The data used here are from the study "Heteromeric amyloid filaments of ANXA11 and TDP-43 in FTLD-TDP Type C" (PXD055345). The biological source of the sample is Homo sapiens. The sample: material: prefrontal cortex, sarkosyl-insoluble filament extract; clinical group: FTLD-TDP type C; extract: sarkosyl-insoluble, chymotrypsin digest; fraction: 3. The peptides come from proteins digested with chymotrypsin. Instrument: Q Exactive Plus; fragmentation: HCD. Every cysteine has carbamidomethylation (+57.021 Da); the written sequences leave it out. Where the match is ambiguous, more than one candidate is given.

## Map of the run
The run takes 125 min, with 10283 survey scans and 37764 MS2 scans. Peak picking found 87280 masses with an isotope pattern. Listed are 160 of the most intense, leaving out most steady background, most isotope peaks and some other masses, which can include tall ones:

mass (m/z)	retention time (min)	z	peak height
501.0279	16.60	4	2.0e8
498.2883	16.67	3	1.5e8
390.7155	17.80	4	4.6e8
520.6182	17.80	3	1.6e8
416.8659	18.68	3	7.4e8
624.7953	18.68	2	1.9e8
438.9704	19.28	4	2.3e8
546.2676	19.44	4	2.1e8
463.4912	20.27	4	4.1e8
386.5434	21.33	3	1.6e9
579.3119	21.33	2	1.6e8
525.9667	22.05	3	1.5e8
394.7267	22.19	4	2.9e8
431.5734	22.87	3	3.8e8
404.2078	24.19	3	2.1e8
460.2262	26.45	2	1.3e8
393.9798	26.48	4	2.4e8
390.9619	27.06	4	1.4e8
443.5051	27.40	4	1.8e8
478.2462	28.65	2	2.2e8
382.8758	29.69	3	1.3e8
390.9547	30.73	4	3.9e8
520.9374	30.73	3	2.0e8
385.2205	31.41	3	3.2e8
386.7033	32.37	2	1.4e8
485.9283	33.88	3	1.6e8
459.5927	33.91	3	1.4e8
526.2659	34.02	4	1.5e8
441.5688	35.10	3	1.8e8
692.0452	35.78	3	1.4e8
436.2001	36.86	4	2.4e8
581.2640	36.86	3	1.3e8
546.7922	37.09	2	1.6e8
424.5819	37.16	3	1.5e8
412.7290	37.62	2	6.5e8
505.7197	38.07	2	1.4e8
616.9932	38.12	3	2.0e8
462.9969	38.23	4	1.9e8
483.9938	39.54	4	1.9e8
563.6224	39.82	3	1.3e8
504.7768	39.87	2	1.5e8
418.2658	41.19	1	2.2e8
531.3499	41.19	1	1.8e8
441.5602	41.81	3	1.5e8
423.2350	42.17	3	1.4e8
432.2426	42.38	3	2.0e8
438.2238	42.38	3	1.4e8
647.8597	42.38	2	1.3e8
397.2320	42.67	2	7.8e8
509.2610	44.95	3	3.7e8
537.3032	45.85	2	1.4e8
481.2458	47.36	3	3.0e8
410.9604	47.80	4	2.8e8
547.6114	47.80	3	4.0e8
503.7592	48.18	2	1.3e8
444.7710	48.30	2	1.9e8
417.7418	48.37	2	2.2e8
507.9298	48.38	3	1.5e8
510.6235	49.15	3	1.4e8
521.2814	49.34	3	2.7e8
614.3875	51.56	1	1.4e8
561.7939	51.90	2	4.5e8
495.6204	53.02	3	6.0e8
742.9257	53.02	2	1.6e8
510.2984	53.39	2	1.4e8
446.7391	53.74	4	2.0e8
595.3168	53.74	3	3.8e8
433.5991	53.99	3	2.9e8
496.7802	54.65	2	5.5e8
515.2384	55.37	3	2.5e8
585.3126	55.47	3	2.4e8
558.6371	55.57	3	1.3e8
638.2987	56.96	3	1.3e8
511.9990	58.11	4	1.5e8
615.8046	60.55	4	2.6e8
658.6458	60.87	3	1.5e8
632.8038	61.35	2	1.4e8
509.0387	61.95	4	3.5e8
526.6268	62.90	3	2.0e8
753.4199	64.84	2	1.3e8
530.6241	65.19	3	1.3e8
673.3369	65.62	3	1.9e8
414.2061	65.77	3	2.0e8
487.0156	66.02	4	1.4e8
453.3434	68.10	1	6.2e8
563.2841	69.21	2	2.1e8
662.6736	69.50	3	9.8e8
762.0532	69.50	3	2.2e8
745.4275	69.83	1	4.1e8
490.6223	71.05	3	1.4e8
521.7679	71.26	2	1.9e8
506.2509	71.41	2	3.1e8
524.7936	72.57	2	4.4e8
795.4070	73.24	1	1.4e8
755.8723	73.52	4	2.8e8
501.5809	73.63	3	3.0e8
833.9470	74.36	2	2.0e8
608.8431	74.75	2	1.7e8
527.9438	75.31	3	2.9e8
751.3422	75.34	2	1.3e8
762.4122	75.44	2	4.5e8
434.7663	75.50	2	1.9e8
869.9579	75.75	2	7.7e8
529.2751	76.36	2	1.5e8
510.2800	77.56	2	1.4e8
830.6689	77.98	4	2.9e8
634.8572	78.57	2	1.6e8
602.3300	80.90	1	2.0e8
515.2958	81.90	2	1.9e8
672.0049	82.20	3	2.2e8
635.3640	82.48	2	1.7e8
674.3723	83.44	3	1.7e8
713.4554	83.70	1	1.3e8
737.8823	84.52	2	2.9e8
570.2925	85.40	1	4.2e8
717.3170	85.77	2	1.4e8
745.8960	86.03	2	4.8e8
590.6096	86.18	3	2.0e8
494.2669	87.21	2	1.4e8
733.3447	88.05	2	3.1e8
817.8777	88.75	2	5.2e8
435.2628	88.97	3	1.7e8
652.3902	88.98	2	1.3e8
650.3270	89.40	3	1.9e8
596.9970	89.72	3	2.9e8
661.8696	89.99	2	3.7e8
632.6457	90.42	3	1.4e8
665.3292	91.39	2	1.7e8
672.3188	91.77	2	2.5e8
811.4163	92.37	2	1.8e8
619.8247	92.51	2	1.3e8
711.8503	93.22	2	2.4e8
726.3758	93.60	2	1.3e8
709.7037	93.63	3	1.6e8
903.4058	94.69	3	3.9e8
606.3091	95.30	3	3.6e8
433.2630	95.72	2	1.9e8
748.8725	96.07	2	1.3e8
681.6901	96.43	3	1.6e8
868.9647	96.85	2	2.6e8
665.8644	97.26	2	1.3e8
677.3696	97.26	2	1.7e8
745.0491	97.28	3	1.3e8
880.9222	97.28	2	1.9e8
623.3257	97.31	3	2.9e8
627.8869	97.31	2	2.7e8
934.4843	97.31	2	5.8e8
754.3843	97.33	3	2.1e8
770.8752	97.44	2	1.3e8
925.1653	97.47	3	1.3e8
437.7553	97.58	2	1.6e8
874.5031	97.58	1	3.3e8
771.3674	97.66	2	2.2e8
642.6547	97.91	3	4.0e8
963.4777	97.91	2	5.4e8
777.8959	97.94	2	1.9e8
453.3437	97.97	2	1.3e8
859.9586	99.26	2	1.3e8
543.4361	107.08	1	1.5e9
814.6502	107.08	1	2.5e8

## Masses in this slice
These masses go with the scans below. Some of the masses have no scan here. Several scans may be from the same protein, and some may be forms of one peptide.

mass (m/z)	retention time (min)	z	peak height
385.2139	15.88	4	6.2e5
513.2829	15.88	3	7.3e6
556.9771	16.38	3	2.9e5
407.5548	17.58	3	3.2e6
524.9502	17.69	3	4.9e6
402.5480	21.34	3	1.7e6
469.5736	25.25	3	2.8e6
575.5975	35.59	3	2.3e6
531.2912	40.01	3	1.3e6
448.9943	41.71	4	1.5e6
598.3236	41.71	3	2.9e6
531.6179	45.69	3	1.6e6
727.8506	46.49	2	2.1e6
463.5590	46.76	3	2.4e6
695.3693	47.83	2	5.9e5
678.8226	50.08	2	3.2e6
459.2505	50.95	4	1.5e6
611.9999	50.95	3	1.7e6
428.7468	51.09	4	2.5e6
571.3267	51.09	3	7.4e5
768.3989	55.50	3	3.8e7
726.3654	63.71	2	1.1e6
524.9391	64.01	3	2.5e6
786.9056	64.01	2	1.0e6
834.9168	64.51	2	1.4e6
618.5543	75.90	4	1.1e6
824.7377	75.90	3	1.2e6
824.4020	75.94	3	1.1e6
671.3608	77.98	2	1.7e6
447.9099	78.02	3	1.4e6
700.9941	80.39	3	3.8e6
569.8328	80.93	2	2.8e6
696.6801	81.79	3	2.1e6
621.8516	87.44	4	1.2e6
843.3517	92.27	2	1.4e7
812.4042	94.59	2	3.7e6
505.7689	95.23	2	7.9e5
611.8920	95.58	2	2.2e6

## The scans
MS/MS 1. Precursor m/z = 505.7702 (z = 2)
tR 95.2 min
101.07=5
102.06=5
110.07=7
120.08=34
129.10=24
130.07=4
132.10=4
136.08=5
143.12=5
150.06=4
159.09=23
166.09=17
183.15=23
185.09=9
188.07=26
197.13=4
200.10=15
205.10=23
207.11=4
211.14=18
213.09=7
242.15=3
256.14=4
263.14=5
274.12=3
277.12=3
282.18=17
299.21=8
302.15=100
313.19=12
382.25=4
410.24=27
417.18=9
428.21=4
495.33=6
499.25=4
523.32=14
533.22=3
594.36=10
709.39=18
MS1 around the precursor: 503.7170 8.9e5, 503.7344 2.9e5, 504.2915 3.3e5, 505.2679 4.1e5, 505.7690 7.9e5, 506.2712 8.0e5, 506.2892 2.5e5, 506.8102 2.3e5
Labelled peaks:
  205.10 y1 +W
  302.15 y2 +P
  417.18 y3 +D
  211.14 b2 +PL
  282.18 b3 +A
  410.24 b4 +Q
  523.32 b5 +L
  594.36 b6 +A
  709.39 b7 +D
  183.15 a2
  382.25 a4
  495.33 a5
  185.09 DP-CO internal
  200.10 AQ internal
  213.09 DP internal
  242.15 QL internal
  313.19 LAQ internal
  428.21 QLAD internal
  101.07 Imm-Q
  159.09 Imm-W
Possible identities:
  PLAQLADPW (99%)
Source protein: Ribosomal protein S6 kinase alpha-3 (RPS6KA3, P51812)

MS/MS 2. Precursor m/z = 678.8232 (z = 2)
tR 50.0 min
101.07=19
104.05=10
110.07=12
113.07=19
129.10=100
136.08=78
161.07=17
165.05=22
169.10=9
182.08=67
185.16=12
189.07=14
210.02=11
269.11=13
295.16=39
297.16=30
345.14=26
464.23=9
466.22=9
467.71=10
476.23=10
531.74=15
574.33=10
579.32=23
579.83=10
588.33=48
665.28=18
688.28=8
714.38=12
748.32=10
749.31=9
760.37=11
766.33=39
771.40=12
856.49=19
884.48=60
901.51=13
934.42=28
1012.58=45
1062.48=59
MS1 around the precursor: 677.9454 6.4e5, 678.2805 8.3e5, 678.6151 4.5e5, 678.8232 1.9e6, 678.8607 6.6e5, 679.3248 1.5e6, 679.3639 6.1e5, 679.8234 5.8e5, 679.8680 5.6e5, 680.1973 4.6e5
Labelled peaks:
  182.08 y1 +Y
  295.16 y2 +L
  189.07 b2 +GM
  665.28 b6
  766.33 b7 +T
  934.42 b9 +PA
  467.71 b9++
  1062.48 b10 +Q
  531.74 b10++
  748.32 b7-H2O
  749.31 b7-NH3
  161.07 a2
  169.10 PA internal
  297.16 PAQ internal
  464.23 PHQT internal
  101.07 Imm-Q
  104.05 Imm-M
  110.07 Imm-H
  136.08 Imm-Y
Possible identities:
  GMNPHQTPAQLY (99%)
Source protein: Bifunctional purine biosynthesis protein ATIC (ATIC, P31939)

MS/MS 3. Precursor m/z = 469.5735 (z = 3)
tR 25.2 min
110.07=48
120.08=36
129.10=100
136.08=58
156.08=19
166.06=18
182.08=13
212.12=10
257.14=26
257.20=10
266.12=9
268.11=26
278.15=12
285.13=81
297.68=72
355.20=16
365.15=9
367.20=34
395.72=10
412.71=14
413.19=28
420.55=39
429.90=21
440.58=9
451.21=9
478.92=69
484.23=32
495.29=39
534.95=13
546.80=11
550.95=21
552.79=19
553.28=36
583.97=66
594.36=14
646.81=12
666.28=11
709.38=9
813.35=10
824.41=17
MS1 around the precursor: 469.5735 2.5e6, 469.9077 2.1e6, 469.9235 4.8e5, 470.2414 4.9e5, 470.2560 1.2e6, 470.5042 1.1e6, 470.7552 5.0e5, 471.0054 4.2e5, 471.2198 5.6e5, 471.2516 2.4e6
Labelled peaks:
  182.08 y1 +Y
  367.20 y3 +KG
  495.29 y4 +K
  594.36 y5 +V
  297.68 y5++
  709.38 y6 +D
  355.20 y6++
  824.41 y7 +D
  412.71 y7++
  420.55 y11+++
  285.13 b2 +FH
  413.19 b3 +Q
  484.23 b4 +A
  813.35 b7 +VDD
  552.79 y10-H2O++
  553.28 y10-NH3++
  257.14 a2
  257.20 KK internal
  266.12 HQ internal
  110.07 Imm-H
  120.08 Imm-F
  136.08 Imm-Y
Possible identities:
  FHQAVDDVKKGY (99%)
Source protein: Sorting nexin-27 (SNX27, Q96L92)

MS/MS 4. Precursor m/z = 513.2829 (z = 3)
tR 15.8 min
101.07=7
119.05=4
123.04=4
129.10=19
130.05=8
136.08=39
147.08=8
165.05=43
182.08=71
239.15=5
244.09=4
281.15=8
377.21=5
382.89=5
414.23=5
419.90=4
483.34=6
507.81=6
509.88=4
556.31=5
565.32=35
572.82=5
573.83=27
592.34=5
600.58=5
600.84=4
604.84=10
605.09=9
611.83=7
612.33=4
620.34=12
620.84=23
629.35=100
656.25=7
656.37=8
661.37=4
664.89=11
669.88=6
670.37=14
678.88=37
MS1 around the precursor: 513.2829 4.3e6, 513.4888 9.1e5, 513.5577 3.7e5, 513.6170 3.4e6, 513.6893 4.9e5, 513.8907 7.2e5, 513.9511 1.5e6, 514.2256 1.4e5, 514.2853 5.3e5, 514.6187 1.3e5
Labelled peaks:
  182.08 y1 +Y
  281.15 y2 +V
  483.34 b4
  507.81 b9++
  565.32 b10++ +D
  629.35 b11++ +Q
  678.88 b12++ +V
  239.15 b2-NH3
  556.31 b10-H2O++
  620.34 b11-H2O++
  620.84 b11-NH3++
  669.88 b12-H2O++
  670.37 b12-NH3++
  244.09 DQ internal
  101.07 Imm-Q
  136.08 Imm-Y
Possible identities:
  VRVKKNSTTDQVY (90%)
Source protein: Sorting nexin-27 (SNX27, Q96L92)

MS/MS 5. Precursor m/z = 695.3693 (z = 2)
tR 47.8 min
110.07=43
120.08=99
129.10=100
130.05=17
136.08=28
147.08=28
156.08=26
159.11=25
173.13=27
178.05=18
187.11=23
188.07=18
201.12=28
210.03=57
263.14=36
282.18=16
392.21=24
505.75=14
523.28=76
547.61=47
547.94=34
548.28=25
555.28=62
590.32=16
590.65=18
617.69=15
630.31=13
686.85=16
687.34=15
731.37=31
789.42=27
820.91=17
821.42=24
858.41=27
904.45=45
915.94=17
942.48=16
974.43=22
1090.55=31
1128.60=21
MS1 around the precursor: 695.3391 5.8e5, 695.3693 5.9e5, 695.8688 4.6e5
Labelled peaks:
  147.08 y1 +Q
  789.42 y7
  904.45 y8 +D
  1090.55 y10 +SV
  201.12 b2 +LS
  130.05 y1-NH3
  282.18 b3-H2O
  173.13 a2
  686.85 precursor-NH3++
Possible identities:
  LSVSVDGTQRTVQ (90%)
Source protein: Propionyl-CoA carboxylase alpha chain, mitochondrial (PCCA, P05165)

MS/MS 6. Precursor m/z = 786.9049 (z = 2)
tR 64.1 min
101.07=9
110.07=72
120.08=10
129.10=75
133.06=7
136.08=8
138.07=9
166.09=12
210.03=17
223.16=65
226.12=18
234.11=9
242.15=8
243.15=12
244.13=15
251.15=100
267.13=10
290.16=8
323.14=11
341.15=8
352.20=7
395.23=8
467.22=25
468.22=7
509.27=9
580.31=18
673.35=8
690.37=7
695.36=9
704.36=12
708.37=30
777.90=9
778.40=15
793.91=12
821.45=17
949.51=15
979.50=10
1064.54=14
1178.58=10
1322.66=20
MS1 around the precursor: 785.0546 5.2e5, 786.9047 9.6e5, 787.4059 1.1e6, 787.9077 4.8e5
Labelled peaks:
  166.09 y1 +F
  267.13 y2 +T
  395.23 y3 +K
  509.27 y4 +N
  1322.66 y11
  251.15 b2 +HL
  352.20 b3 +T
  467.22 b4 +D
  580.31 b5 +I
  708.37 b6 +Q
  821.45 b7 +L
  949.51 b8 +Q
  1064.54 b9 +D
  1178.58 b10 +N
  704.36 b12++ +KT
  695.36 b12-H2O++
  223.16 a2
  777.90 precursor-H2O++
  242.15 IQ internal
  243.15 NK internal
  101.07 Imm-Q
  110.07 Imm-H
  120.08 Imm-F
  778.40 precursor-H2O++ M+1
Possible identities:
  HLTDIQLQDNKTF (99%)
Source protein: Phosphatidylinositol-3-phosphatase SAC1 (SACM1L, Q9NTJ5)

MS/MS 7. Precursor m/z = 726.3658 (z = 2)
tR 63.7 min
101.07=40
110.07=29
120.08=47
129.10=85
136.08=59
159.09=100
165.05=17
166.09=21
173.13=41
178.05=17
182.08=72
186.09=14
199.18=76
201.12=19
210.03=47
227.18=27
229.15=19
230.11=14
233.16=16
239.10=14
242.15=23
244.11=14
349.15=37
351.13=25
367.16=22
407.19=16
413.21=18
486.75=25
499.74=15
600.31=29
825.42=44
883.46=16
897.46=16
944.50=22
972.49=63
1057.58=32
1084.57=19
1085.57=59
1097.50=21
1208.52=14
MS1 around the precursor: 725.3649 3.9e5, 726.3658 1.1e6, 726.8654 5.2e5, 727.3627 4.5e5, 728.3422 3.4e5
Labelled peaks:
  182.08 y1 +Y
  239.10 y2 +G
  367.16 y3 +Q
  201.12 b2 +TV
  600.31 b5 +DRQ
  825.42 b7 +PQ
  413.21 b7++
  972.49 b8 +F
  486.75 b8++
  1085.57 b9 +I
  349.15 y3-H2O
  173.13 a2
  944.50 a8
  1057.58 a9
  101.07 Imm-Q
  120.08 Imm-F
  136.08 Imm-Y
Possible identities:
  TVDRQPQFIQGY (99%)
Source protein: Roundabout homolog 2 (ROBO2, Q9HCK4)

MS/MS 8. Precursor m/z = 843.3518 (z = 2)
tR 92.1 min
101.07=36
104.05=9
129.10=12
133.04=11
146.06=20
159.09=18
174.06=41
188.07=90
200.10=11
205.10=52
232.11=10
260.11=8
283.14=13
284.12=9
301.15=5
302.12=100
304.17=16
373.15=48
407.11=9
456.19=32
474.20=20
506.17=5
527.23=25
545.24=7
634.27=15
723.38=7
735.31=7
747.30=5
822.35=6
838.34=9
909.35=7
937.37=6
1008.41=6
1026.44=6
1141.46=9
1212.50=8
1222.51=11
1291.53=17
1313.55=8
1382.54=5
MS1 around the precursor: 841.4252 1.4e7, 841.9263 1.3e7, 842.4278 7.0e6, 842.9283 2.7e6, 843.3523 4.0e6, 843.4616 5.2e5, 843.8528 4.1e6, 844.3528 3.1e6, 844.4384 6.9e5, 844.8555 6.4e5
Labelled peaks:
  205.10 y1 +W
  304.17 y2 +V
  1026.44 y8
  1141.46 y9 +D
  1212.50 y10 +A
  1313.55 y11 +T
  174.06 b1 +[Acetyl]-M
  302.12 b2 +Q
  373.15 b3 +A
  474.20 b4 +T
  545.24 b5 +A
  747.30 b7 +DS
  1222.51 b11
  1382.54 b12 +C
  456.19 b4-H2O
  527.23 b5-H2O
  146.06 a1
  200.10 QA internal
  232.11 CV-CO internal
  260.11 CV internal
  283.14 QAT-H2O internal
  301.15 QAT internal
  407.11 MDC internal
  506.17 MDCV internal
  101.07 Imm-Q
  104.05 Imm-M
  133.04 Imm-C(cam)
  159.09 Imm-W
Possible identities:
  [Acetyl]-MQATADSTKMDCVW (99%)
Source protein: Isoform RTN1-C of Reticulon-1 (RTN1, Q16799-3)

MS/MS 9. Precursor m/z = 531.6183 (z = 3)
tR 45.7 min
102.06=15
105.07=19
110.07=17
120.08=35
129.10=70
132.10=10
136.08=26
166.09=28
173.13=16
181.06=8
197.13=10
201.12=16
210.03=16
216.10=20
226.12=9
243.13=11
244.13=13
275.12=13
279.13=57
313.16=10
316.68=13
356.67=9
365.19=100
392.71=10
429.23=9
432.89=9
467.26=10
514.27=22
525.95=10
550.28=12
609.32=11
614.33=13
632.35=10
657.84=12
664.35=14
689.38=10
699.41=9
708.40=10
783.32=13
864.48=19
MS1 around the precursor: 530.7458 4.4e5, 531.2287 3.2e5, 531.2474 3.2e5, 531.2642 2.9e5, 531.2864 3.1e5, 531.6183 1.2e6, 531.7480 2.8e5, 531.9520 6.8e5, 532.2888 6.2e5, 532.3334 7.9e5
Labelled peaks:
  166.09 y1 +F
  609.32 y5
  708.40 y6 +V
  864.48 y8 +GV
  689.38 y12++
  216.10 b2 +SQ
  365.19 b6++
  550.28 b10++
  657.84 b12++ +KS
  356.67 b6-NH3++
  525.95 precursor-NH3+++
  514.27 KRNN[Deamidated] internal
  120.08 Imm-F
Possible identities:
  SQKRNN[Deamidated]GVVDKSLF (75%)
  SQKRN[Deamidated]NGVVDKSLF (25%)
Localization is not certain.
Source protein: Bifunctional purine biosynthesis protein ATIC (ATIC, P31939)

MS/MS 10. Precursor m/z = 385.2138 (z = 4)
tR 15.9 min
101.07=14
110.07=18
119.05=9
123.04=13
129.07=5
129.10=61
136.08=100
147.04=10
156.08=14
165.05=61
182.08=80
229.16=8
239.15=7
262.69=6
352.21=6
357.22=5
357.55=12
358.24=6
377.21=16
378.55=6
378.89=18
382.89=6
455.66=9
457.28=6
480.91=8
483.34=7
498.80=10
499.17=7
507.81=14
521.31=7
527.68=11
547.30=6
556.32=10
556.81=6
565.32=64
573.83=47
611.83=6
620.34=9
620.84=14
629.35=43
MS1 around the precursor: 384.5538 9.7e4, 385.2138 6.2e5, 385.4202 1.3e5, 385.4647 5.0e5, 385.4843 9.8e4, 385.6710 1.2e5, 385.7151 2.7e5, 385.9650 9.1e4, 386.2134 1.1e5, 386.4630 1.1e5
The same neutral mass as scan 4, at another charge and at about the same time. The peaks in common include that scan's b4, b9++, b10++, b11++ and y1.
Labelled peaks:
  182.08 y1 +Y
  483.34 b4
  457.28 b8++
  507.81 b9++ +T
  565.32 b10++ +D
  377.21 b10+++
  629.35 b11++ +Q
  239.15 b2-NH3
  498.80 b9-H2O++
  556.32 b10-H2O++
  556.81 b10-NH3++
  620.34 b11-H2O++
  620.84 b11-NH3++
  101.07 Imm-Q
  136.08 Imm-Y
Possible identities:
  VRVKKNSTTDQVY (99%)
Source protein: Sorting nexin-27 (SNX27, Q96L92)

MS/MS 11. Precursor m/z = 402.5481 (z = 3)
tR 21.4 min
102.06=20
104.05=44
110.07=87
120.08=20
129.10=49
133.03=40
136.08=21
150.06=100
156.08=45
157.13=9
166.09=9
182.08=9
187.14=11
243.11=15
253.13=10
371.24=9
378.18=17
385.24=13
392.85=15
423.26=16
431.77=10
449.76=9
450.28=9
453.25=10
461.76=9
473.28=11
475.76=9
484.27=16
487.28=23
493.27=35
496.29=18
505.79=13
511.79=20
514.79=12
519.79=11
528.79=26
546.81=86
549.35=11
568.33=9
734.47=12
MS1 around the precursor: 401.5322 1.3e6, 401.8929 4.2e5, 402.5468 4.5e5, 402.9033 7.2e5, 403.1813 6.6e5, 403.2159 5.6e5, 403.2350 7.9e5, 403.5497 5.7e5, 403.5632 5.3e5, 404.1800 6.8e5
Labelled peaks:
  150.06 y1 +M
  385.24 b7++
  449.76 b8++ +E
  493.27 b9++ +S
  528.79 b10++ +A
  484.27 b9-H2O++
  519.79 b10-H2O++
  102.06 Imm-E
  104.05 Imm-M
Possible identities:
  GRKKDALESAM (90%)
Source protein: Protein transport protein Sec16A (SEC16A, O15027)

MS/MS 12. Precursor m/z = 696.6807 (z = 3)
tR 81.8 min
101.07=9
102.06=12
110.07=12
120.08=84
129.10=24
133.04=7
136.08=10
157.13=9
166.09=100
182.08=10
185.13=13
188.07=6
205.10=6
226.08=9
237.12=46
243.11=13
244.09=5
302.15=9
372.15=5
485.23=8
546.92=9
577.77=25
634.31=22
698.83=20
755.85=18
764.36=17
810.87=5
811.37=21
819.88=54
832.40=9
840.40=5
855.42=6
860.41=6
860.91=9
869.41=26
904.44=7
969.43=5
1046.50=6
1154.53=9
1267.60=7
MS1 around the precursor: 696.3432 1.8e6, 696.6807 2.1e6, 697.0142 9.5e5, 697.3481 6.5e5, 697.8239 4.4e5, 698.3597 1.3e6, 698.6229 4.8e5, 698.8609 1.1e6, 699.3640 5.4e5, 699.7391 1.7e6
Labelled peaks:
  166.09 y1 +F
  237.12 y2 +A
  840.40 b7
  485.23 b8++ +E
  1154.53 b10 +GQ
  577.77 b10++
  1267.60 b11 +L
  634.31 b11++
  698.83 b12++ +E
  755.85 b13++ +N
  819.88 b14++ +Q
  869.41 b15++ +V
  810.87 b14-H2O++
  811.37 b14-NH3++
  860.41 b15-H2O++
  860.91 b15-NH3++
  157.13 IA-CO internal
  185.13 IA internal
  226.08 EN-H2O internal
  243.11 NQ internal
  244.09 EN internal
  372.15 ENQ internal
  101.07 Imm-Q
  102.06 Imm-E
  110.07 Imm-H
  120.08 Imm-F
  133.04 Imm-C(cam)
Possible identities:
  KLHACTEEGQLENQVIAF with an M+1 precursor (99%)
Source protein: Sorting nexin-27 (SNX27, Q96L92)

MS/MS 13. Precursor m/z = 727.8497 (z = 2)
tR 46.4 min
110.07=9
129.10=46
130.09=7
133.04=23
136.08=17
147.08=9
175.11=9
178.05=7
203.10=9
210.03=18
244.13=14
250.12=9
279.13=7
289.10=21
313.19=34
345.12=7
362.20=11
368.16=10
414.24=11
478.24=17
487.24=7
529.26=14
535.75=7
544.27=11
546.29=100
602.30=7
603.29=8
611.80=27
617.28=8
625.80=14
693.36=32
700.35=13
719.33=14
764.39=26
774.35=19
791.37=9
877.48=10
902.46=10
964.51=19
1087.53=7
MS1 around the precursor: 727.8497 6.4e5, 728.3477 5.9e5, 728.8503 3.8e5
Labelled peaks:
  368.16 y2 +YW
  602.30 b5
  774.35 b7 +GD
  902.46 b8 +K
  487.24 b9++ +A
  1087.53 b10 +N
  544.27 b10++
  625.80 b11++ +Y
  478.24 b9-H2O++
  535.75 b10-NH3++
  617.28 b11-NH3++
  133.04 a1
  719.33 precursor-NH3++
  136.08 Imm-Y
Possible identities:
  CTRLAGDKANYW (90%)
Source protein: Bifunctional purine biosynthesis protein ATIC (ATIC, P31939)

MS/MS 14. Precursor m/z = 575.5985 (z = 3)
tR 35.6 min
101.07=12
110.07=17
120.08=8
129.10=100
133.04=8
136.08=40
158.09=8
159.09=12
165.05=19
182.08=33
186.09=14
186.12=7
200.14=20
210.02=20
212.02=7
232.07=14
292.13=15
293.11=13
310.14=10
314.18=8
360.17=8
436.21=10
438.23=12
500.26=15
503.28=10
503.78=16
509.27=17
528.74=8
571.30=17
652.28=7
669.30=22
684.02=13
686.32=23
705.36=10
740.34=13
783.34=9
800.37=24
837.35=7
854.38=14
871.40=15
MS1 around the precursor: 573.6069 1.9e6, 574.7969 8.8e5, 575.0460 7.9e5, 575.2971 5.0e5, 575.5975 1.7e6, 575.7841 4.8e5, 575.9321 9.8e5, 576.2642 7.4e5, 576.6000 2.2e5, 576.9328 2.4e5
Labelled peaks:
  182.08 y1 +Y
  310.14 y2 +Q
  438.23 y3 +K
  509.27 y4 +A
  669.30 y5 +C
  740.34 y6 +A
  854.38 y7 +N
  314.18 b3 +KNA
  500.26 b4 +W
  571.30 b5 +A
  686.32 b6 +D
  800.37 b7 +N
  871.40 b8 +A
  436.21 b8++
  528.74 b10++ +NA
  292.13 y2-H2O
  293.11 y2-NH3
  652.28 y5-NH3
  837.35 y7-NH3
  783.34 b7-NH3
  158.09 NA-CO internal
  186.09 NA internal
  200.14 AK internal
  232.07 AC internal
  360.17 CAK internal
  101.07 Imm-Q
  133.04 Imm-C(cam)
  136.08 Imm-Y
  159.09 Imm-W
Possible identities:
  KNAWADNANACAKQY (99%)
Source protein: Phosphatidylinositol-3-phosphatase SAC1 (SACM1L, Q9NTJ5)

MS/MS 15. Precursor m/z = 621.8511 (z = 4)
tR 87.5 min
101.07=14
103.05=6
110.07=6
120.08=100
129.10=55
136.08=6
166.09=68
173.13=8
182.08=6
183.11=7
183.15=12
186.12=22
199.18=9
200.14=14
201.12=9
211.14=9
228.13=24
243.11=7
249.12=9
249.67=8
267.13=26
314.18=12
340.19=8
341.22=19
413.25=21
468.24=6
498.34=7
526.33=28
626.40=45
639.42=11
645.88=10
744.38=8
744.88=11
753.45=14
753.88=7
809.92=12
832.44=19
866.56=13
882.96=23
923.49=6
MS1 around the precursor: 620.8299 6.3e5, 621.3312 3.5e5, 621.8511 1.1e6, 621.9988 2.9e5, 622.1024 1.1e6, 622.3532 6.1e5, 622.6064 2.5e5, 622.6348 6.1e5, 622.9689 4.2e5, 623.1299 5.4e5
Labelled peaks:
  166.09 y1 +F
  267.13 y2 +T
  809.92 y14++
  923.49 y16++ +NL
  186.12 b2 +GK
  314.18 b3 +Q
  413.25 b4 +V
  526.33 b5 +I
  639.42 b6 +I
  753.45 b7 +N
  249.12 y2-H2O
  744.38 y13-H2O++
  744.88 y13-NH3++
  498.34 a5
  183.15 PL-CO internal
  200.14 QV-CO internal
  211.14 PL internal
  228.13 QV internal
  243.11 NQ internal
  340.19 PLE internal
  341.22 QVI internal
  468.24 PLEQ internal
  101.07 Imm-Q
  120.08 Imm-F
Possible identities:
  GKQVIINLINQKGSEKPLEQTF (90%)
Source protein: Phosphatidylinositol-3-phosphatase SAC1 (SACM1L, Q9NTJ5)

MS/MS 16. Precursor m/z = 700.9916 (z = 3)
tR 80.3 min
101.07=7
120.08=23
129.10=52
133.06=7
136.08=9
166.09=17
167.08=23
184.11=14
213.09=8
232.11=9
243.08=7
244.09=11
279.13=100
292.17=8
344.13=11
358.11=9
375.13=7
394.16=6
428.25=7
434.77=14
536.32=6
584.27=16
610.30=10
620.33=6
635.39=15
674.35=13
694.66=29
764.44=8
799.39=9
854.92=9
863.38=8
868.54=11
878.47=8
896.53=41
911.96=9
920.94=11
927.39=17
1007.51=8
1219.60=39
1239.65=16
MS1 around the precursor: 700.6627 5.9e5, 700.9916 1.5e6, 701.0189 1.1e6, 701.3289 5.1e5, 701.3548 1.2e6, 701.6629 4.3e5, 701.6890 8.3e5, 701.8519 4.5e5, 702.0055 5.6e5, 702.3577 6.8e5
Labelled peaks:
  166.09 y1 +F
  536.32 y4 +RTL
  635.39 y5 +V
  764.44 y6 +E
  878.47 y7 +N
  1007.51 y8 +E
  1219.60 y10 +PD
  610.30 y10++
  674.35 y11++ +K
  799.39 y13++ +SY
  920.94 y15++ +DQ
  375.13 b3 +QMD
  854.92 y14-NH3++
  243.08 b2-NH3
  358.11 b3-NH3
  863.38 b7-H2O
  101.07 a1
  232.11 a2
  694.66 precursor-H2O+++
  213.09 PD internal
  244.09 DQ internal
  292.17 YK internal
  120.08 Imm-F
  136.08 Imm-Y
Possible identities:
  QMDQSYKPDENEVRTLF with an M+1 precursor (80%)
  Q[Deamidated]MDQSYKPDENEVRTLF (5%)
  other (15%)
Either deamidation, or the instrument picked a heavier isotope.
Source protein: Bifunctional purine biosynthesis protein ATIC (ATIC, P31939)

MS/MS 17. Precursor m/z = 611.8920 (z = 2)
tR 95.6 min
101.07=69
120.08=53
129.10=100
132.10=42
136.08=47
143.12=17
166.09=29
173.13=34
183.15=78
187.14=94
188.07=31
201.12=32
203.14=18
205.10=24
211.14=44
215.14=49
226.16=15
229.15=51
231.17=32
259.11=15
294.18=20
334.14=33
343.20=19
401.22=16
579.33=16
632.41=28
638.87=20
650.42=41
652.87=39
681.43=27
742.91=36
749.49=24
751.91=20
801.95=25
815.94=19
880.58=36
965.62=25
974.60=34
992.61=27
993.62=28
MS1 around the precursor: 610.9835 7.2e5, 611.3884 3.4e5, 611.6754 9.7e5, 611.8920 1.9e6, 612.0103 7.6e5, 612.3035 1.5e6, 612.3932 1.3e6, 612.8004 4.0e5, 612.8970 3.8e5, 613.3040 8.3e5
Labelled peaks:
  132.10 y1 +L
  231.17 y2 +V
  880.58 y8
  215.14 b2 +TL
  343.20 b3 +Q
  681.43 b6 +PKL
  992.61 b9 +PIT
  974.60 b9-H2O
  187.14 a2
  650.42 PKLPIT internal
  101.07 Imm-Q
  993.62 b9 M+1
Possible identities:
  TLQPKLPITVL (99%)
Source protein: Bifunctional purine biosynthesis protein ATIC (ATIC, P31939)

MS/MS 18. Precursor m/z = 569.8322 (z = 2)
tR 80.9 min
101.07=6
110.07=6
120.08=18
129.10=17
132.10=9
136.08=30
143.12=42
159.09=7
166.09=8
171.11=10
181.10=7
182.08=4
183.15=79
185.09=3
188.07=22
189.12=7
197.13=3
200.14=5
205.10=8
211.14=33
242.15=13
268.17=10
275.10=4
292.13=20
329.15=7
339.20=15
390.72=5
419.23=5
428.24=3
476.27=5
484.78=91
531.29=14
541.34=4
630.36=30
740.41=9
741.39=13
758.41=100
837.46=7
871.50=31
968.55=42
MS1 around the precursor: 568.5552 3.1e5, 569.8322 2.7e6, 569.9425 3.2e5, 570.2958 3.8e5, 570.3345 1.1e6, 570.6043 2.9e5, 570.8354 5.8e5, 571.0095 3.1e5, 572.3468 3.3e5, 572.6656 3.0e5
Labelled peaks:
  132.10 y1 +L
  189.12 y2 +G
  531.29 y5 +RDA
  630.36 y6 +V
  758.41 y7 +Q
  871.50 y8 +I
  968.55 y9 +P
  484.78 y9++
  171.11 b2 +GL
  268.17 b3 +P
  242.15 y3-H2O
  740.41 y7-H2O
  741.39 y7-NH3
  476.27 y9-NH3++
  143.12 a2
  183.15 LP-CO internal
  211.14 LP internal
  339.20 PIQ internal
  101.07 Imm-Q
Possible identities:
  GLPIQVRDAGL (99%)
Source protein: Pre-mRNA-splicing factor RBM22 (RBM22, Q9NW64)

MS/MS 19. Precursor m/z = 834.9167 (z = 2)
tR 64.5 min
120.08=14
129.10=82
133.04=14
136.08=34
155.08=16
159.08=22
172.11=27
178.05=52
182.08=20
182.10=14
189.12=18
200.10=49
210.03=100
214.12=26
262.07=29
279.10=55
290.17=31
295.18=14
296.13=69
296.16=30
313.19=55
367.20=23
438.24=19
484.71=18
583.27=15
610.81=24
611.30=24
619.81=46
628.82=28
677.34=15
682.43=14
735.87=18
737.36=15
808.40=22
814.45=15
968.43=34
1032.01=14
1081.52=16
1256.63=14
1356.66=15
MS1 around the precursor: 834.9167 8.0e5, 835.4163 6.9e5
Labelled peaks:
  182.08 y1 +Y
  296.13 y2 +N
  1356.66 y13
  200.10 b2 +QA
  313.19 b3 +I
  682.43 b7
  279.10 y2-NH3
  295.18 b3-H2O
  296.16 b3-NH3
  367.20 b4-NH3
  438.24 b5-NH3
  1256.63 b13-H2O
  628.82 b13-H2O++
  735.87 b15-NH3++
  172.11 a2
  214.12 VN internal
  136.08 Imm-Y
Possible identities:
  QAIAAKVGMDSTTVNY (90%)
Source protein: Sorting nexin-27 (SNX27, Q96L92)

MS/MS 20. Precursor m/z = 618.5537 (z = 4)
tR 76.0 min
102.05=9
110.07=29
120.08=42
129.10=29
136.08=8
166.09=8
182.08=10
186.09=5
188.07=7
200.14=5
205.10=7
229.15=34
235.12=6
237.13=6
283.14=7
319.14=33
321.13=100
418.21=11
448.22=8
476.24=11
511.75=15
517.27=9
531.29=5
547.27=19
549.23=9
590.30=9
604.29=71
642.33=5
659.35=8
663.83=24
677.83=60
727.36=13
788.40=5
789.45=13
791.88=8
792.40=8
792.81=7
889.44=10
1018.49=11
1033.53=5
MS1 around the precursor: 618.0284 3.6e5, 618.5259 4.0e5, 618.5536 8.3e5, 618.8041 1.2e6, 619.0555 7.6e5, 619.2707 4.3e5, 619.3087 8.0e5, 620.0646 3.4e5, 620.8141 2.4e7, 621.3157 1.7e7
Labelled peaks:
  182.08 y1 +Y
  319.14 y2 +H
  418.21 y3 +V
  531.29 y4 +I
  659.35 y5 +Q
  889.44 y7 +TE
  1018.49 y8 +E
  476.24 b9++
  511.75 b10++ +A
  547.27 b11++ +A
  604.29 b12++ +N
  677.83 b13++ +F
  727.36 b14++ +V
  791.88 b15++ +E
  642.33 y5-NH3
  120.08 b2-NH3++
  186.09 AN internal
  237.13 VH internal
  102.05 Imm-E
  110.07 Imm-H
  136.08 Imm-Y
Possible identities:
  VRGIDSEGHAANFVETEQIVHY (99%)
Source protein: Phosphatidylinositol-3-phosphatase SAC1 (SACM1L, Q9NTJ5)

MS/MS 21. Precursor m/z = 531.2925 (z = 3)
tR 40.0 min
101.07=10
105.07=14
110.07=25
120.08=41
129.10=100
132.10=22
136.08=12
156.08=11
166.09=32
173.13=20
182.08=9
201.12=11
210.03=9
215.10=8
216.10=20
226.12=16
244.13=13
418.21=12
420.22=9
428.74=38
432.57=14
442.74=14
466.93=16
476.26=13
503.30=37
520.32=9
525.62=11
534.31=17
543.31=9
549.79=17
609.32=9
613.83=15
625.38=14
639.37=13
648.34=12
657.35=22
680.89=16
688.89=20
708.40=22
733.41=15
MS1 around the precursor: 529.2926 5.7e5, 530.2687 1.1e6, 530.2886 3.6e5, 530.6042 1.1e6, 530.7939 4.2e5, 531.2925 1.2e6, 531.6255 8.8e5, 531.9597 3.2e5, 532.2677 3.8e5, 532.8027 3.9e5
Labelled peaks:
  166.09 y1 +F
  609.32 y5
  708.40 y6 +V
  688.89 y12++
  216.10 b2 +SQ
  442.74 b8++
  549.79 b10++ +VD
  613.83 b11++ +K
  657.35 b12++ +S
  648.34 b12-H2O++
  525.62 precursor-NH3+++
  101.07 Imm-Q
  120.08 Imm-F
Possible identities:
  SQKRNNGVVDKSLF (99%)
Source protein: Bifunctional purine biosynthesis protein ATIC (ATIC, P31939)

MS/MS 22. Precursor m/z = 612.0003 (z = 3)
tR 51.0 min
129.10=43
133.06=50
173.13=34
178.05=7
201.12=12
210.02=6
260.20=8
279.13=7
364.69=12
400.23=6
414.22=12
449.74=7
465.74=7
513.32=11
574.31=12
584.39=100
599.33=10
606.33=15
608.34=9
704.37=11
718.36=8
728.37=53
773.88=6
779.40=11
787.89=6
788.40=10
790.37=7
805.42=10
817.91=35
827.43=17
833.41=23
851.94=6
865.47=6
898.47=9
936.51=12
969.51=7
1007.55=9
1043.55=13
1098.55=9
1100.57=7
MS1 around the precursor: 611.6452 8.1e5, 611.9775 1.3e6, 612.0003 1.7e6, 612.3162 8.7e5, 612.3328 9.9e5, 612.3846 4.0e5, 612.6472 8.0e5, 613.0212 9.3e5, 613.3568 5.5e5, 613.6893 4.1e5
Labelled peaks:
  260.20 y2 +KL
  608.34 y5 +SFN
  865.47 y7 +EK
  936.51 y8 +A
  1007.55 y9 +A
  599.33 b6
  728.37 b7 +E
  364.69 b7++
  827.43 b8 +V
  414.22 b8++
  898.47 b9 +A
  449.74 b9++
  969.51 b10 +A
  1098.55 b11 +E
  787.89 b15++
  851.94 b16++ +K
  606.33 precursor-NH3+++
  788.40 b15++ M+1
Possible identities:
  ATRQAAEVAAEKSFNKL (99%)
Source protein: Pre-mRNA-splicing factor RBM22 (RBM22, Q9NW64)

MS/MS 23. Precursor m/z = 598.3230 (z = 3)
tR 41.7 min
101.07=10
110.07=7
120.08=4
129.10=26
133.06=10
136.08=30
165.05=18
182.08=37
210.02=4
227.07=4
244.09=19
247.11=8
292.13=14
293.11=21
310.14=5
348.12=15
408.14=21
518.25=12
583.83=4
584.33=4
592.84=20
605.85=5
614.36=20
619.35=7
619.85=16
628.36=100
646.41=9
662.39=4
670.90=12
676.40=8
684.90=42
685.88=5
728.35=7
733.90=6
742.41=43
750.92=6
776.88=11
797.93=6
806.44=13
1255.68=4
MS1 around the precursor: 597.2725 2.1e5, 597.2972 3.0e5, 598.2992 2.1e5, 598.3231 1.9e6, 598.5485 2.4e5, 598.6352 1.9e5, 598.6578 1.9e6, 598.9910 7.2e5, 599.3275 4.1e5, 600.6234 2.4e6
Labelled peaks:
  182.08 y1 +Y
  310.14 y2 +Q
  592.84 b11++
  628.36 b12++ +A
  684.90 b13++ +I
  742.41 b14++ +D
  806.44 b15++ +Q
  292.13 y2-H2O
  293.11 y2-NH3
  408.14 y3-NH3
  583.83 b11-H2O++
  584.33 b11-NH3++
  619.35 b12-H2O++
  619.85 b12-NH3++
  733.90 b14-NH3++
  797.93 b15-NH3++
  244.09 DQ internal
  101.07 Imm-Q
  136.08 Imm-Y
Possible identities:
  KTGVKRAEISNAIDQY (90%)
Source protein: Bifunctional purine biosynthesis protein ATIC (ATIC, P31939)

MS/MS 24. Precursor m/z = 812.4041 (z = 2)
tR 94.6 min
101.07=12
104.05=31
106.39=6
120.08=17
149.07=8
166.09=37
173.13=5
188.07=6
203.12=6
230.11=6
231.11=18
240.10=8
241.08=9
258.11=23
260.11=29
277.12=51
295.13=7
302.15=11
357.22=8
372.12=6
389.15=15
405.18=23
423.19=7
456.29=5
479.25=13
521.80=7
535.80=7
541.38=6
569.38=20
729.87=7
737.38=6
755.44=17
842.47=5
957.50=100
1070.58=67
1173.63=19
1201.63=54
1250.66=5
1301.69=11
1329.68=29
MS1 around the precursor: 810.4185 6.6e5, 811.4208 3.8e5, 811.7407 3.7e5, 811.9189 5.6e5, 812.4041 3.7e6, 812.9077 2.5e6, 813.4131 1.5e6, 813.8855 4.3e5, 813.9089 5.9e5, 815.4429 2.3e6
Labelled peaks:
  166.09 y1 +F
  295.13 y2 +E
  423.19 y3 +Q
  357.22 b3 +SIR
  456.29 b4 +V
  569.38 b5 +I
  755.44 b7 +GE
  842.47 b8 +S
  957.50 b9 +D
  479.25 b9++
  1070.58 b10 +I
  535.80 b10++
  1201.63 b11 +M
  1329.68 b12 +Q
  729.87 b13++ +E
  277.12 y2-H2O
  405.18 y3-H2O
  173.13 a2
  541.38 a5
  1173.63 a11
  1301.69 a12
  230.11 QE-CO internal
  240.10 QE-H2O internal
  258.11 QE internal
  260.11 MQ internal
  389.15 MQE internal
  101.07 Imm-Q
  104.05 Imm-M
  120.08 Imm-F
Possible identities:
  SIRVIGESDIMQEF (99%)
Source protein: Sorting nexin-27 (SNX27, Q96L92)

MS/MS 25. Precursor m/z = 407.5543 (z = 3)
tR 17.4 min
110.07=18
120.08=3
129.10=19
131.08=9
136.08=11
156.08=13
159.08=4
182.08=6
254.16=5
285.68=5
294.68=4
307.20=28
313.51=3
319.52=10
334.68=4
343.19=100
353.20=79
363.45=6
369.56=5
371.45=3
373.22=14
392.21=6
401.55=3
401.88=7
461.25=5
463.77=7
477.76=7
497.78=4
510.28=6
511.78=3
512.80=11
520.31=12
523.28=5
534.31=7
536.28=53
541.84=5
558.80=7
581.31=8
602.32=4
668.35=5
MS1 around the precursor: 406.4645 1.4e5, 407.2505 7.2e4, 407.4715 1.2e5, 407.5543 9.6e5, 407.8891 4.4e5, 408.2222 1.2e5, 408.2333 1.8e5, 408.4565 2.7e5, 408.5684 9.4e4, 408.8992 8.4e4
Labelled peaks:
  182.08 y1 +Y
  536.28 y4 +PRT
  159.08 b2 +SA
  285.68 b5++ +RVR
  343.19 b6++ +D
  523.28 y8-NH3++
  558.80 y9-NH3++
  668.35 b6-NH3
  334.68 b6-NH3++
  461.25 b8-NH3++
  511.78 b9-NH3++
  131.08 a2
  401.55 precursor-H2O+++
  401.88 precursor-NH3+++
  254.16 PR internal
  136.08 Imm-Y
Possible identities:
  SARVRDPRTY (90%)
Source protein: Protein transport protein Sec16A (SEC16A, O15027)

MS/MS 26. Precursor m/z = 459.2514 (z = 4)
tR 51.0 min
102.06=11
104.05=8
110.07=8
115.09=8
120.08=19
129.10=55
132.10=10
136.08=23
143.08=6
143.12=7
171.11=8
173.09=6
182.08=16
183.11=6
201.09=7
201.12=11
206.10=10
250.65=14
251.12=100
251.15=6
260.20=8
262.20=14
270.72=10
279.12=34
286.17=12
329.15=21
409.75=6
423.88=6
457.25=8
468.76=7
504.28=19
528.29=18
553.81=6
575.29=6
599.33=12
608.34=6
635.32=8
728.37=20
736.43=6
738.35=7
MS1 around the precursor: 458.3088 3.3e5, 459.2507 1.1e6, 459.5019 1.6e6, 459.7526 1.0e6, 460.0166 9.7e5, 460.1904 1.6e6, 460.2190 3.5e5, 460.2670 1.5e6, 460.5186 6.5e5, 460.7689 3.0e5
Same neutral mass as scan 22, in a different charge state and at about the same time. Recurring here: scan 22's b6, b7, y2 and y5.
Labelled peaks:
  132.10 y1 +L
  260.20 y2 +K
  608.34 y5 +SFN
  736.43 y6 +K
  468.76 y8++ +AE
  504.28 y9++ +A
  553.81 y10++ +V
  173.09 b2 +AT
  457.25 b4 +RQ
  528.29 b5 +A
  599.33 b6 +A
  728.37 b7 +E
  102.06 Imm-E
  120.08 Imm-F
Possible identities:
  ATRQAAEVAAEKSFNKL (99%)
Source protein: Pre-mRNA-splicing factor RBM22 (RBM22, Q9NW64)

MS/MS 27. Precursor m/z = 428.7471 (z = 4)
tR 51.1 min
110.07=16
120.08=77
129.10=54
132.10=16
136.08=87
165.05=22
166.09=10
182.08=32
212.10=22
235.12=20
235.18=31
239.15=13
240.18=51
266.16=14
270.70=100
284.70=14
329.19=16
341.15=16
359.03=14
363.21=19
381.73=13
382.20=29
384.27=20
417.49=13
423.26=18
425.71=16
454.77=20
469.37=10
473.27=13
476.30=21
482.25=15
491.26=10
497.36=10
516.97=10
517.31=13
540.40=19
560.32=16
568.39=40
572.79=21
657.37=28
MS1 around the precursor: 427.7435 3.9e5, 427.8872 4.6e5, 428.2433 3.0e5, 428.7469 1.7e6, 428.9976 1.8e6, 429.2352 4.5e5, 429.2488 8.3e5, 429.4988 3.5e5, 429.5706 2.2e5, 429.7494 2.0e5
Labelled peaks:
  182.08 y1 +Y
  423.26 y3 +KL
  560.32 y4 +H
  657.37 y5 +P
  329.19 y5++
  572.79 y9++
  382.20 y9+++
  384.27 b3 +VRK
  568.39 b5 +LA
  284.70 b5++
  454.77 b8++ +PNE
  473.27 b12+++
  239.15 b2-NH3
  120.08 b2-NH3++
  240.18 b4-H2O++
  381.73 b7-NH3++
  540.40 a5
  212.10 PN internal
  235.12 PH internal
  266.16 HK internal
  341.15 PNE internal
  363.21 PHK internal
  476.30 PHKL internal
  110.07 Imm-H
  136.08 Imm-Y
Possible identities:
  VRKLAPNEFPHKLY (99%)
Source protein: Sorting nexin-27 (SNX27, Q96L92)

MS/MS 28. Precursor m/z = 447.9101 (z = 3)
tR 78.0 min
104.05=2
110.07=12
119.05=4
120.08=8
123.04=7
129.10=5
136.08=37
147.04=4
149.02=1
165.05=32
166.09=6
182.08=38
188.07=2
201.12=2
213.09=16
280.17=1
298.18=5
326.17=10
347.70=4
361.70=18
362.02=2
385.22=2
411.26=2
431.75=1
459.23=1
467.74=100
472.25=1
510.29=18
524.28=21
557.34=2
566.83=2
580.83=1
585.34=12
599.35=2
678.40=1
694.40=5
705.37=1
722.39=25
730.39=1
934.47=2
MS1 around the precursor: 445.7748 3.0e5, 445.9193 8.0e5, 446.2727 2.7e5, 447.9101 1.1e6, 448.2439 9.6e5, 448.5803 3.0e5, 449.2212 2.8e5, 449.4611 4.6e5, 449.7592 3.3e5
Labelled peaks:
  182.08 y1 +Y
  385.22 b3 +RLD
  472.25 b4 +S
  585.34 b5 +L
  722.39 b6 +H
  361.70 b6++
  934.47 b8 +PD
  467.74 b8++
  524.28 b9++ +L
  580.83 b10++ +I
  705.37 b6-NH3
  459.23 b8-NH3++
  557.34 a5
  694.40 a6
  201.12 SL internal
  213.09 PD internal
  326.17 PDL internal
  110.07 Imm-H
  136.08 Imm-Y
Possible identities:
  RLDSLHPDLIY (99%)
Source protein: Coronin-1B (CORO1B, Q9BR76)

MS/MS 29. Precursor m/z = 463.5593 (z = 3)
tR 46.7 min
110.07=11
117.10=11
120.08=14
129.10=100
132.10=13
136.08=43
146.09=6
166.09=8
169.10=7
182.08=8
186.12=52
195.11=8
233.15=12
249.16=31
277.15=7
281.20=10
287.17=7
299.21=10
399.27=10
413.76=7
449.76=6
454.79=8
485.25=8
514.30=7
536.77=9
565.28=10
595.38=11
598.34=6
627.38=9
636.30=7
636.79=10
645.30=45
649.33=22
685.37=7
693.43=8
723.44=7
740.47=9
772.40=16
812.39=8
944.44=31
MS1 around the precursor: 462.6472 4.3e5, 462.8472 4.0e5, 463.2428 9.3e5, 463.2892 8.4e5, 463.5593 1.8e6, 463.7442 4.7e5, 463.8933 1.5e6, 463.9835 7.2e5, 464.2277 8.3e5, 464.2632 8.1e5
Labelled peaks:
  166.09 y1 +F
  485.25 y3 +RY
  598.34 y4 +I
  685.37 y5 +S
  772.40 y6 +S
  944.44 y8 +GD
  536.77 y9++ +K
  565.28 y10++ +G
  645.30 y11++ +C
  636.30 y11-H2O++
  636.79 y11-NH3++
  120.08 Imm-F
  136.08 Imm-Y
Possible identities:
  VCGKGDSSIRYF (99%)
Source protein: Coronin-1B (CORO1B, Q9BR76)

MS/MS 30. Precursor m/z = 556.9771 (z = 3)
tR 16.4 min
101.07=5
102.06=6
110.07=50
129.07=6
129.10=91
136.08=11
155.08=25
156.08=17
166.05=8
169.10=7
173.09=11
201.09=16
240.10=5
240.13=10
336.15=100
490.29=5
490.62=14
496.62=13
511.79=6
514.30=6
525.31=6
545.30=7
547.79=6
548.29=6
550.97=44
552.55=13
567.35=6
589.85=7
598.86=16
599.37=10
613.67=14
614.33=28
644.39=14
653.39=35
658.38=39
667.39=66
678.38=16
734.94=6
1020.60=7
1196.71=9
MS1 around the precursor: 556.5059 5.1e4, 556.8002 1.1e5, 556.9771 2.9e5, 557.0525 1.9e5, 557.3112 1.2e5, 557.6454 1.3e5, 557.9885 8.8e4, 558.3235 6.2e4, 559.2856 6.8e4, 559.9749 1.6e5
Labelled peaks:
  336.15 y3 +PGY
  614.33 y11++
  678.38 y12++ +K
  490.29 y13+++ +I
  201.09 b2 +EA
  1196.71 b11
  598.86 b11++
  667.39 b12++ +H
  653.39 b6-H2O
  589.85 b11-H2O++
  658.38 b12-H2O++
  102.06 a1
  173.09 a2
  550.97 precursor-H2O+++
  155.08 PG internal
  101.07 Imm-Q
  110.07 Imm-H
  136.08 Imm-Y
Possible identities:
  EAIKKTRAQAVHPGY (90%)
Source protein: Propionyl-CoA carboxylase alpha chain, mitochondrial (PCCA, P05165)

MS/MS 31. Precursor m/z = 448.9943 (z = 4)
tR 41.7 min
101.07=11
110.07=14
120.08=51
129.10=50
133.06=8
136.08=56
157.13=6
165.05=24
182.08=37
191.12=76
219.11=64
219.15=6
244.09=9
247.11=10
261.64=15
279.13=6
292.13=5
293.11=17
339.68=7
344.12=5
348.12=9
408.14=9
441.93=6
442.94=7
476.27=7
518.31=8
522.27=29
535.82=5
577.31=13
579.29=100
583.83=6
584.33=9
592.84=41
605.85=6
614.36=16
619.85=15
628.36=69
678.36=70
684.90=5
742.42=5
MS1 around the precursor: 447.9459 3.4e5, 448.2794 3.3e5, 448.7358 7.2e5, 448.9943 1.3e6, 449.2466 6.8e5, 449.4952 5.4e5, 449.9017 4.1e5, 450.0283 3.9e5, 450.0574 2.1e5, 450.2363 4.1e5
Same neutral mass as scan 23, at another charge and at about the same time. Shared peaks include that scan's b11++, b12++, b13++, b14++ and y1.
Labelled peaks:
  182.08 y1 +Y
  535.82 b10++
  592.84 b11++ +N
  628.36 b12++ +A
  684.90 b13++ +I
  742.42 b14++ +D
  292.13 y2-H2O
  293.11 y2-NH3
  408.14 y3-NH3
  583.83 b11-H2O++
  584.33 b11-NH3++
  619.85 b12-NH3++
  101.07 Imm-Q
  136.08 Imm-Y
Possible identities:
  KTGVKRAEISNAIDQY (90%)
Source protein: Bifunctional purine biosynthesis protein ATIC (ATIC, P31939)

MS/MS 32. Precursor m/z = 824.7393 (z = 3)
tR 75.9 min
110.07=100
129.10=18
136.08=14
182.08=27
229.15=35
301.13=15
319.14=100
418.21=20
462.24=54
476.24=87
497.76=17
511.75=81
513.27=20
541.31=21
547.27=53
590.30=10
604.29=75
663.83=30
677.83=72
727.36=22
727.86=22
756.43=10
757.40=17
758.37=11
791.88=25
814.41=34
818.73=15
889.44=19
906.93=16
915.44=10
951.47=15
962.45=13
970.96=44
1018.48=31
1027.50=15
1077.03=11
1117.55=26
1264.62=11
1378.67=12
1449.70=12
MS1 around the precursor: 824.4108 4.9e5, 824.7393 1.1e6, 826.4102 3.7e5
Labelled peaks:
  182.08 y1 +Y
  319.14 y2 +H
  418.21 y3 +V
  889.44 y7
  1018.48 y8 +E
  1117.55 y9 +V
  1264.62 y10 +F
  1378.67 y11 +N
  1449.70 y12 +A
  541.31 b5
  814.41 b8 +SEG
  951.47 b9 +H
  476.24 b9++
  511.75 b10++ +A
  547.27 b11++ +A
  604.29 b12++ +N
  677.83 b13++ +F
  727.36 b14++ +V
  791.88 b15++ +E
  906.93 b17++ +TE
  970.96 b18++ +Q
  1027.50 b19++ +I
  1077.03 b20++ +V
  301.13 y2-H2O
  962.45 b18-NH3++
  818.73 precursor-NH3+++
  110.07 Imm-H
  136.08 Imm-Y
  727.86 b14++ M+1
Possible identities:
  VRGIDSEGHAANFVETEQIVHY with an M+1 precursor (99%)
Source protein: Phosphatidylinositol-3-phosphatase SAC1 (SACM1L, Q9NTJ5)

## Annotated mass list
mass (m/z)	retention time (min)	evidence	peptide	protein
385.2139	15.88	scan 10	VRVKKNSTTDQVY	SNX27
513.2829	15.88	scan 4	VRVKKNSTTDQVY	SNX27
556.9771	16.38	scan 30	EAIKKTRAQAVHPGY	PCCA
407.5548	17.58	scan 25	SARVRDPRTY	SEC16A
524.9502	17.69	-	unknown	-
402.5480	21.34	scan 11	GRKKDALESAM	SEC16A
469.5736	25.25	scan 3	FHQAVDDVKKGY	SNX27
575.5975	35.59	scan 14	KNAWADNANACAKQY	SACM1L
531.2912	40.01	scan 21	SQKRNNGVVDKSLF	ATIC
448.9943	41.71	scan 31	KTGVKRAEISNAIDQY	ATIC
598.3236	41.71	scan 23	KTGVKRAEISNAIDQY	ATIC
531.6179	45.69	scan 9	SQKRNN[Deamidated]GVVDKSLF (site uncertain)	ATIC
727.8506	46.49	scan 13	CTRLAGDKANYW	ATIC
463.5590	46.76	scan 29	VCGKGDSSIRYF	CORO1B
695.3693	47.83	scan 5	LSVSVDGTQRTVQ	PCCA
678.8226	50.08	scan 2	GMNPHQTPAQLY	ATIC
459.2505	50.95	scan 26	ATRQAAEVAAEKSFNKL	RBM22
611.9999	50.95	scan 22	ATRQAAEVAAEKSFNKL	RBM22
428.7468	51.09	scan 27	VRKLAPNEFPHKLY	SNX27
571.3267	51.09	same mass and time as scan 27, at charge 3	VRKLAPNEFPHKLY	SNX27
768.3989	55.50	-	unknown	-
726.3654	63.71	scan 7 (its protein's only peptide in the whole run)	TVDRQPQFIQGY	ROBO2 (rests on one peptide)
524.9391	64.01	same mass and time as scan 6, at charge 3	HLTDIQLQDNKTF	SACM1L
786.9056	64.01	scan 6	HLTDIQLQDNKTF	SACM1L
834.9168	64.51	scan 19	QAIAAKVGMDSTTVNY	SNX27
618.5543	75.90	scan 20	VRGIDSEGHAANFVETEQIVHY	SACM1L
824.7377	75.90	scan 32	VRGIDSEGHAANFVETEQIVHY with an M+1 precursor	SACM1L
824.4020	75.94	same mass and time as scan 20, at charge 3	VRGIDSEGHAANFVETEQIVHY	SACM1L
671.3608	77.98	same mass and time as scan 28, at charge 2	RLDSLHPDLIY	CORO1B
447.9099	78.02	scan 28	RLDSLHPDLIY	CORO1B
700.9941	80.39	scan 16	QMDQSYKPDENEVRTLF with an M+1 precursor (uncertain)	ATIC
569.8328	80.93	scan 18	GLPIQVRDAGL	RBM22
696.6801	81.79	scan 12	KLHACTEEGQLENQVIAF with an M+1 precursor	SNX27
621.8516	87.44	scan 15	GKQVIINLINQKGSEKPLEQTF	SACM1L
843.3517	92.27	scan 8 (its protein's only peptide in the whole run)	[Acetyl]-MQATADSTKMDCVW	RTN1 (rests on one peptide)
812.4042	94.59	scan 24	SIRVIGESDIMQEF	SNX27
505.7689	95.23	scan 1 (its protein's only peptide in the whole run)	PLAQLADPW	RPS6KA3 (rests on one peptide)
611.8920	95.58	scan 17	TLQPKLPITVL	ATIC

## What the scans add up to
- Scans 2, 9, 13, 16, 17, 21, 23 and 31: 6 peptides of Bifunctional purine biosynthesis protein ATIC (ATIC, P31939). These scans cover residues 209-231, 366-382, 387-400, 454-465 and 479-494 of its 592 residues.
- Scans 3, 4, 10, 12, 19, 24 and 27: 6 peptides of Sorting nexin-27 (SNX27, Q96L92). These scans cover residues 248-261, 289-317, 329-342, 381-392 and 452-469 of its 541 residues.
- Scans 5 and 30: 2 peptides of Propionyl-CoA carboxylase alpha chain, mitochondrial (PCCA, P05165). These scans cover residues 129-143 and 603-615 of its 728 residues.
- Scans 6, 14, 15, 20 and 32: 4 peptides of Phosphatidylinositol-3-phosphatase SAC1 (SACM1L, Q9NTJ5). These scans cover residues 106-118, 225-246, 300-321 and 435-449 of its 587 residues.
- Scans 11 and 25: 2 peptides of Protein transport protein Sec16A (SEC16A, O15027). These scans cover residues 1278-1287 and 1628-1638 of its 2357 residues.
- Scans 18, 22 and 26: 2 peptides of Pre-mRNA-splicing factor RBM22 (RBM22, Q9NW64). These scans cover residues 91-101 and 275-291 of its 420 residues.
- Scans 28 and 29: 2 peptides of Coronin-1B (CORO1B, Q9BR76). These scans cover residues 170-180 and 284-295 of its 489 residues.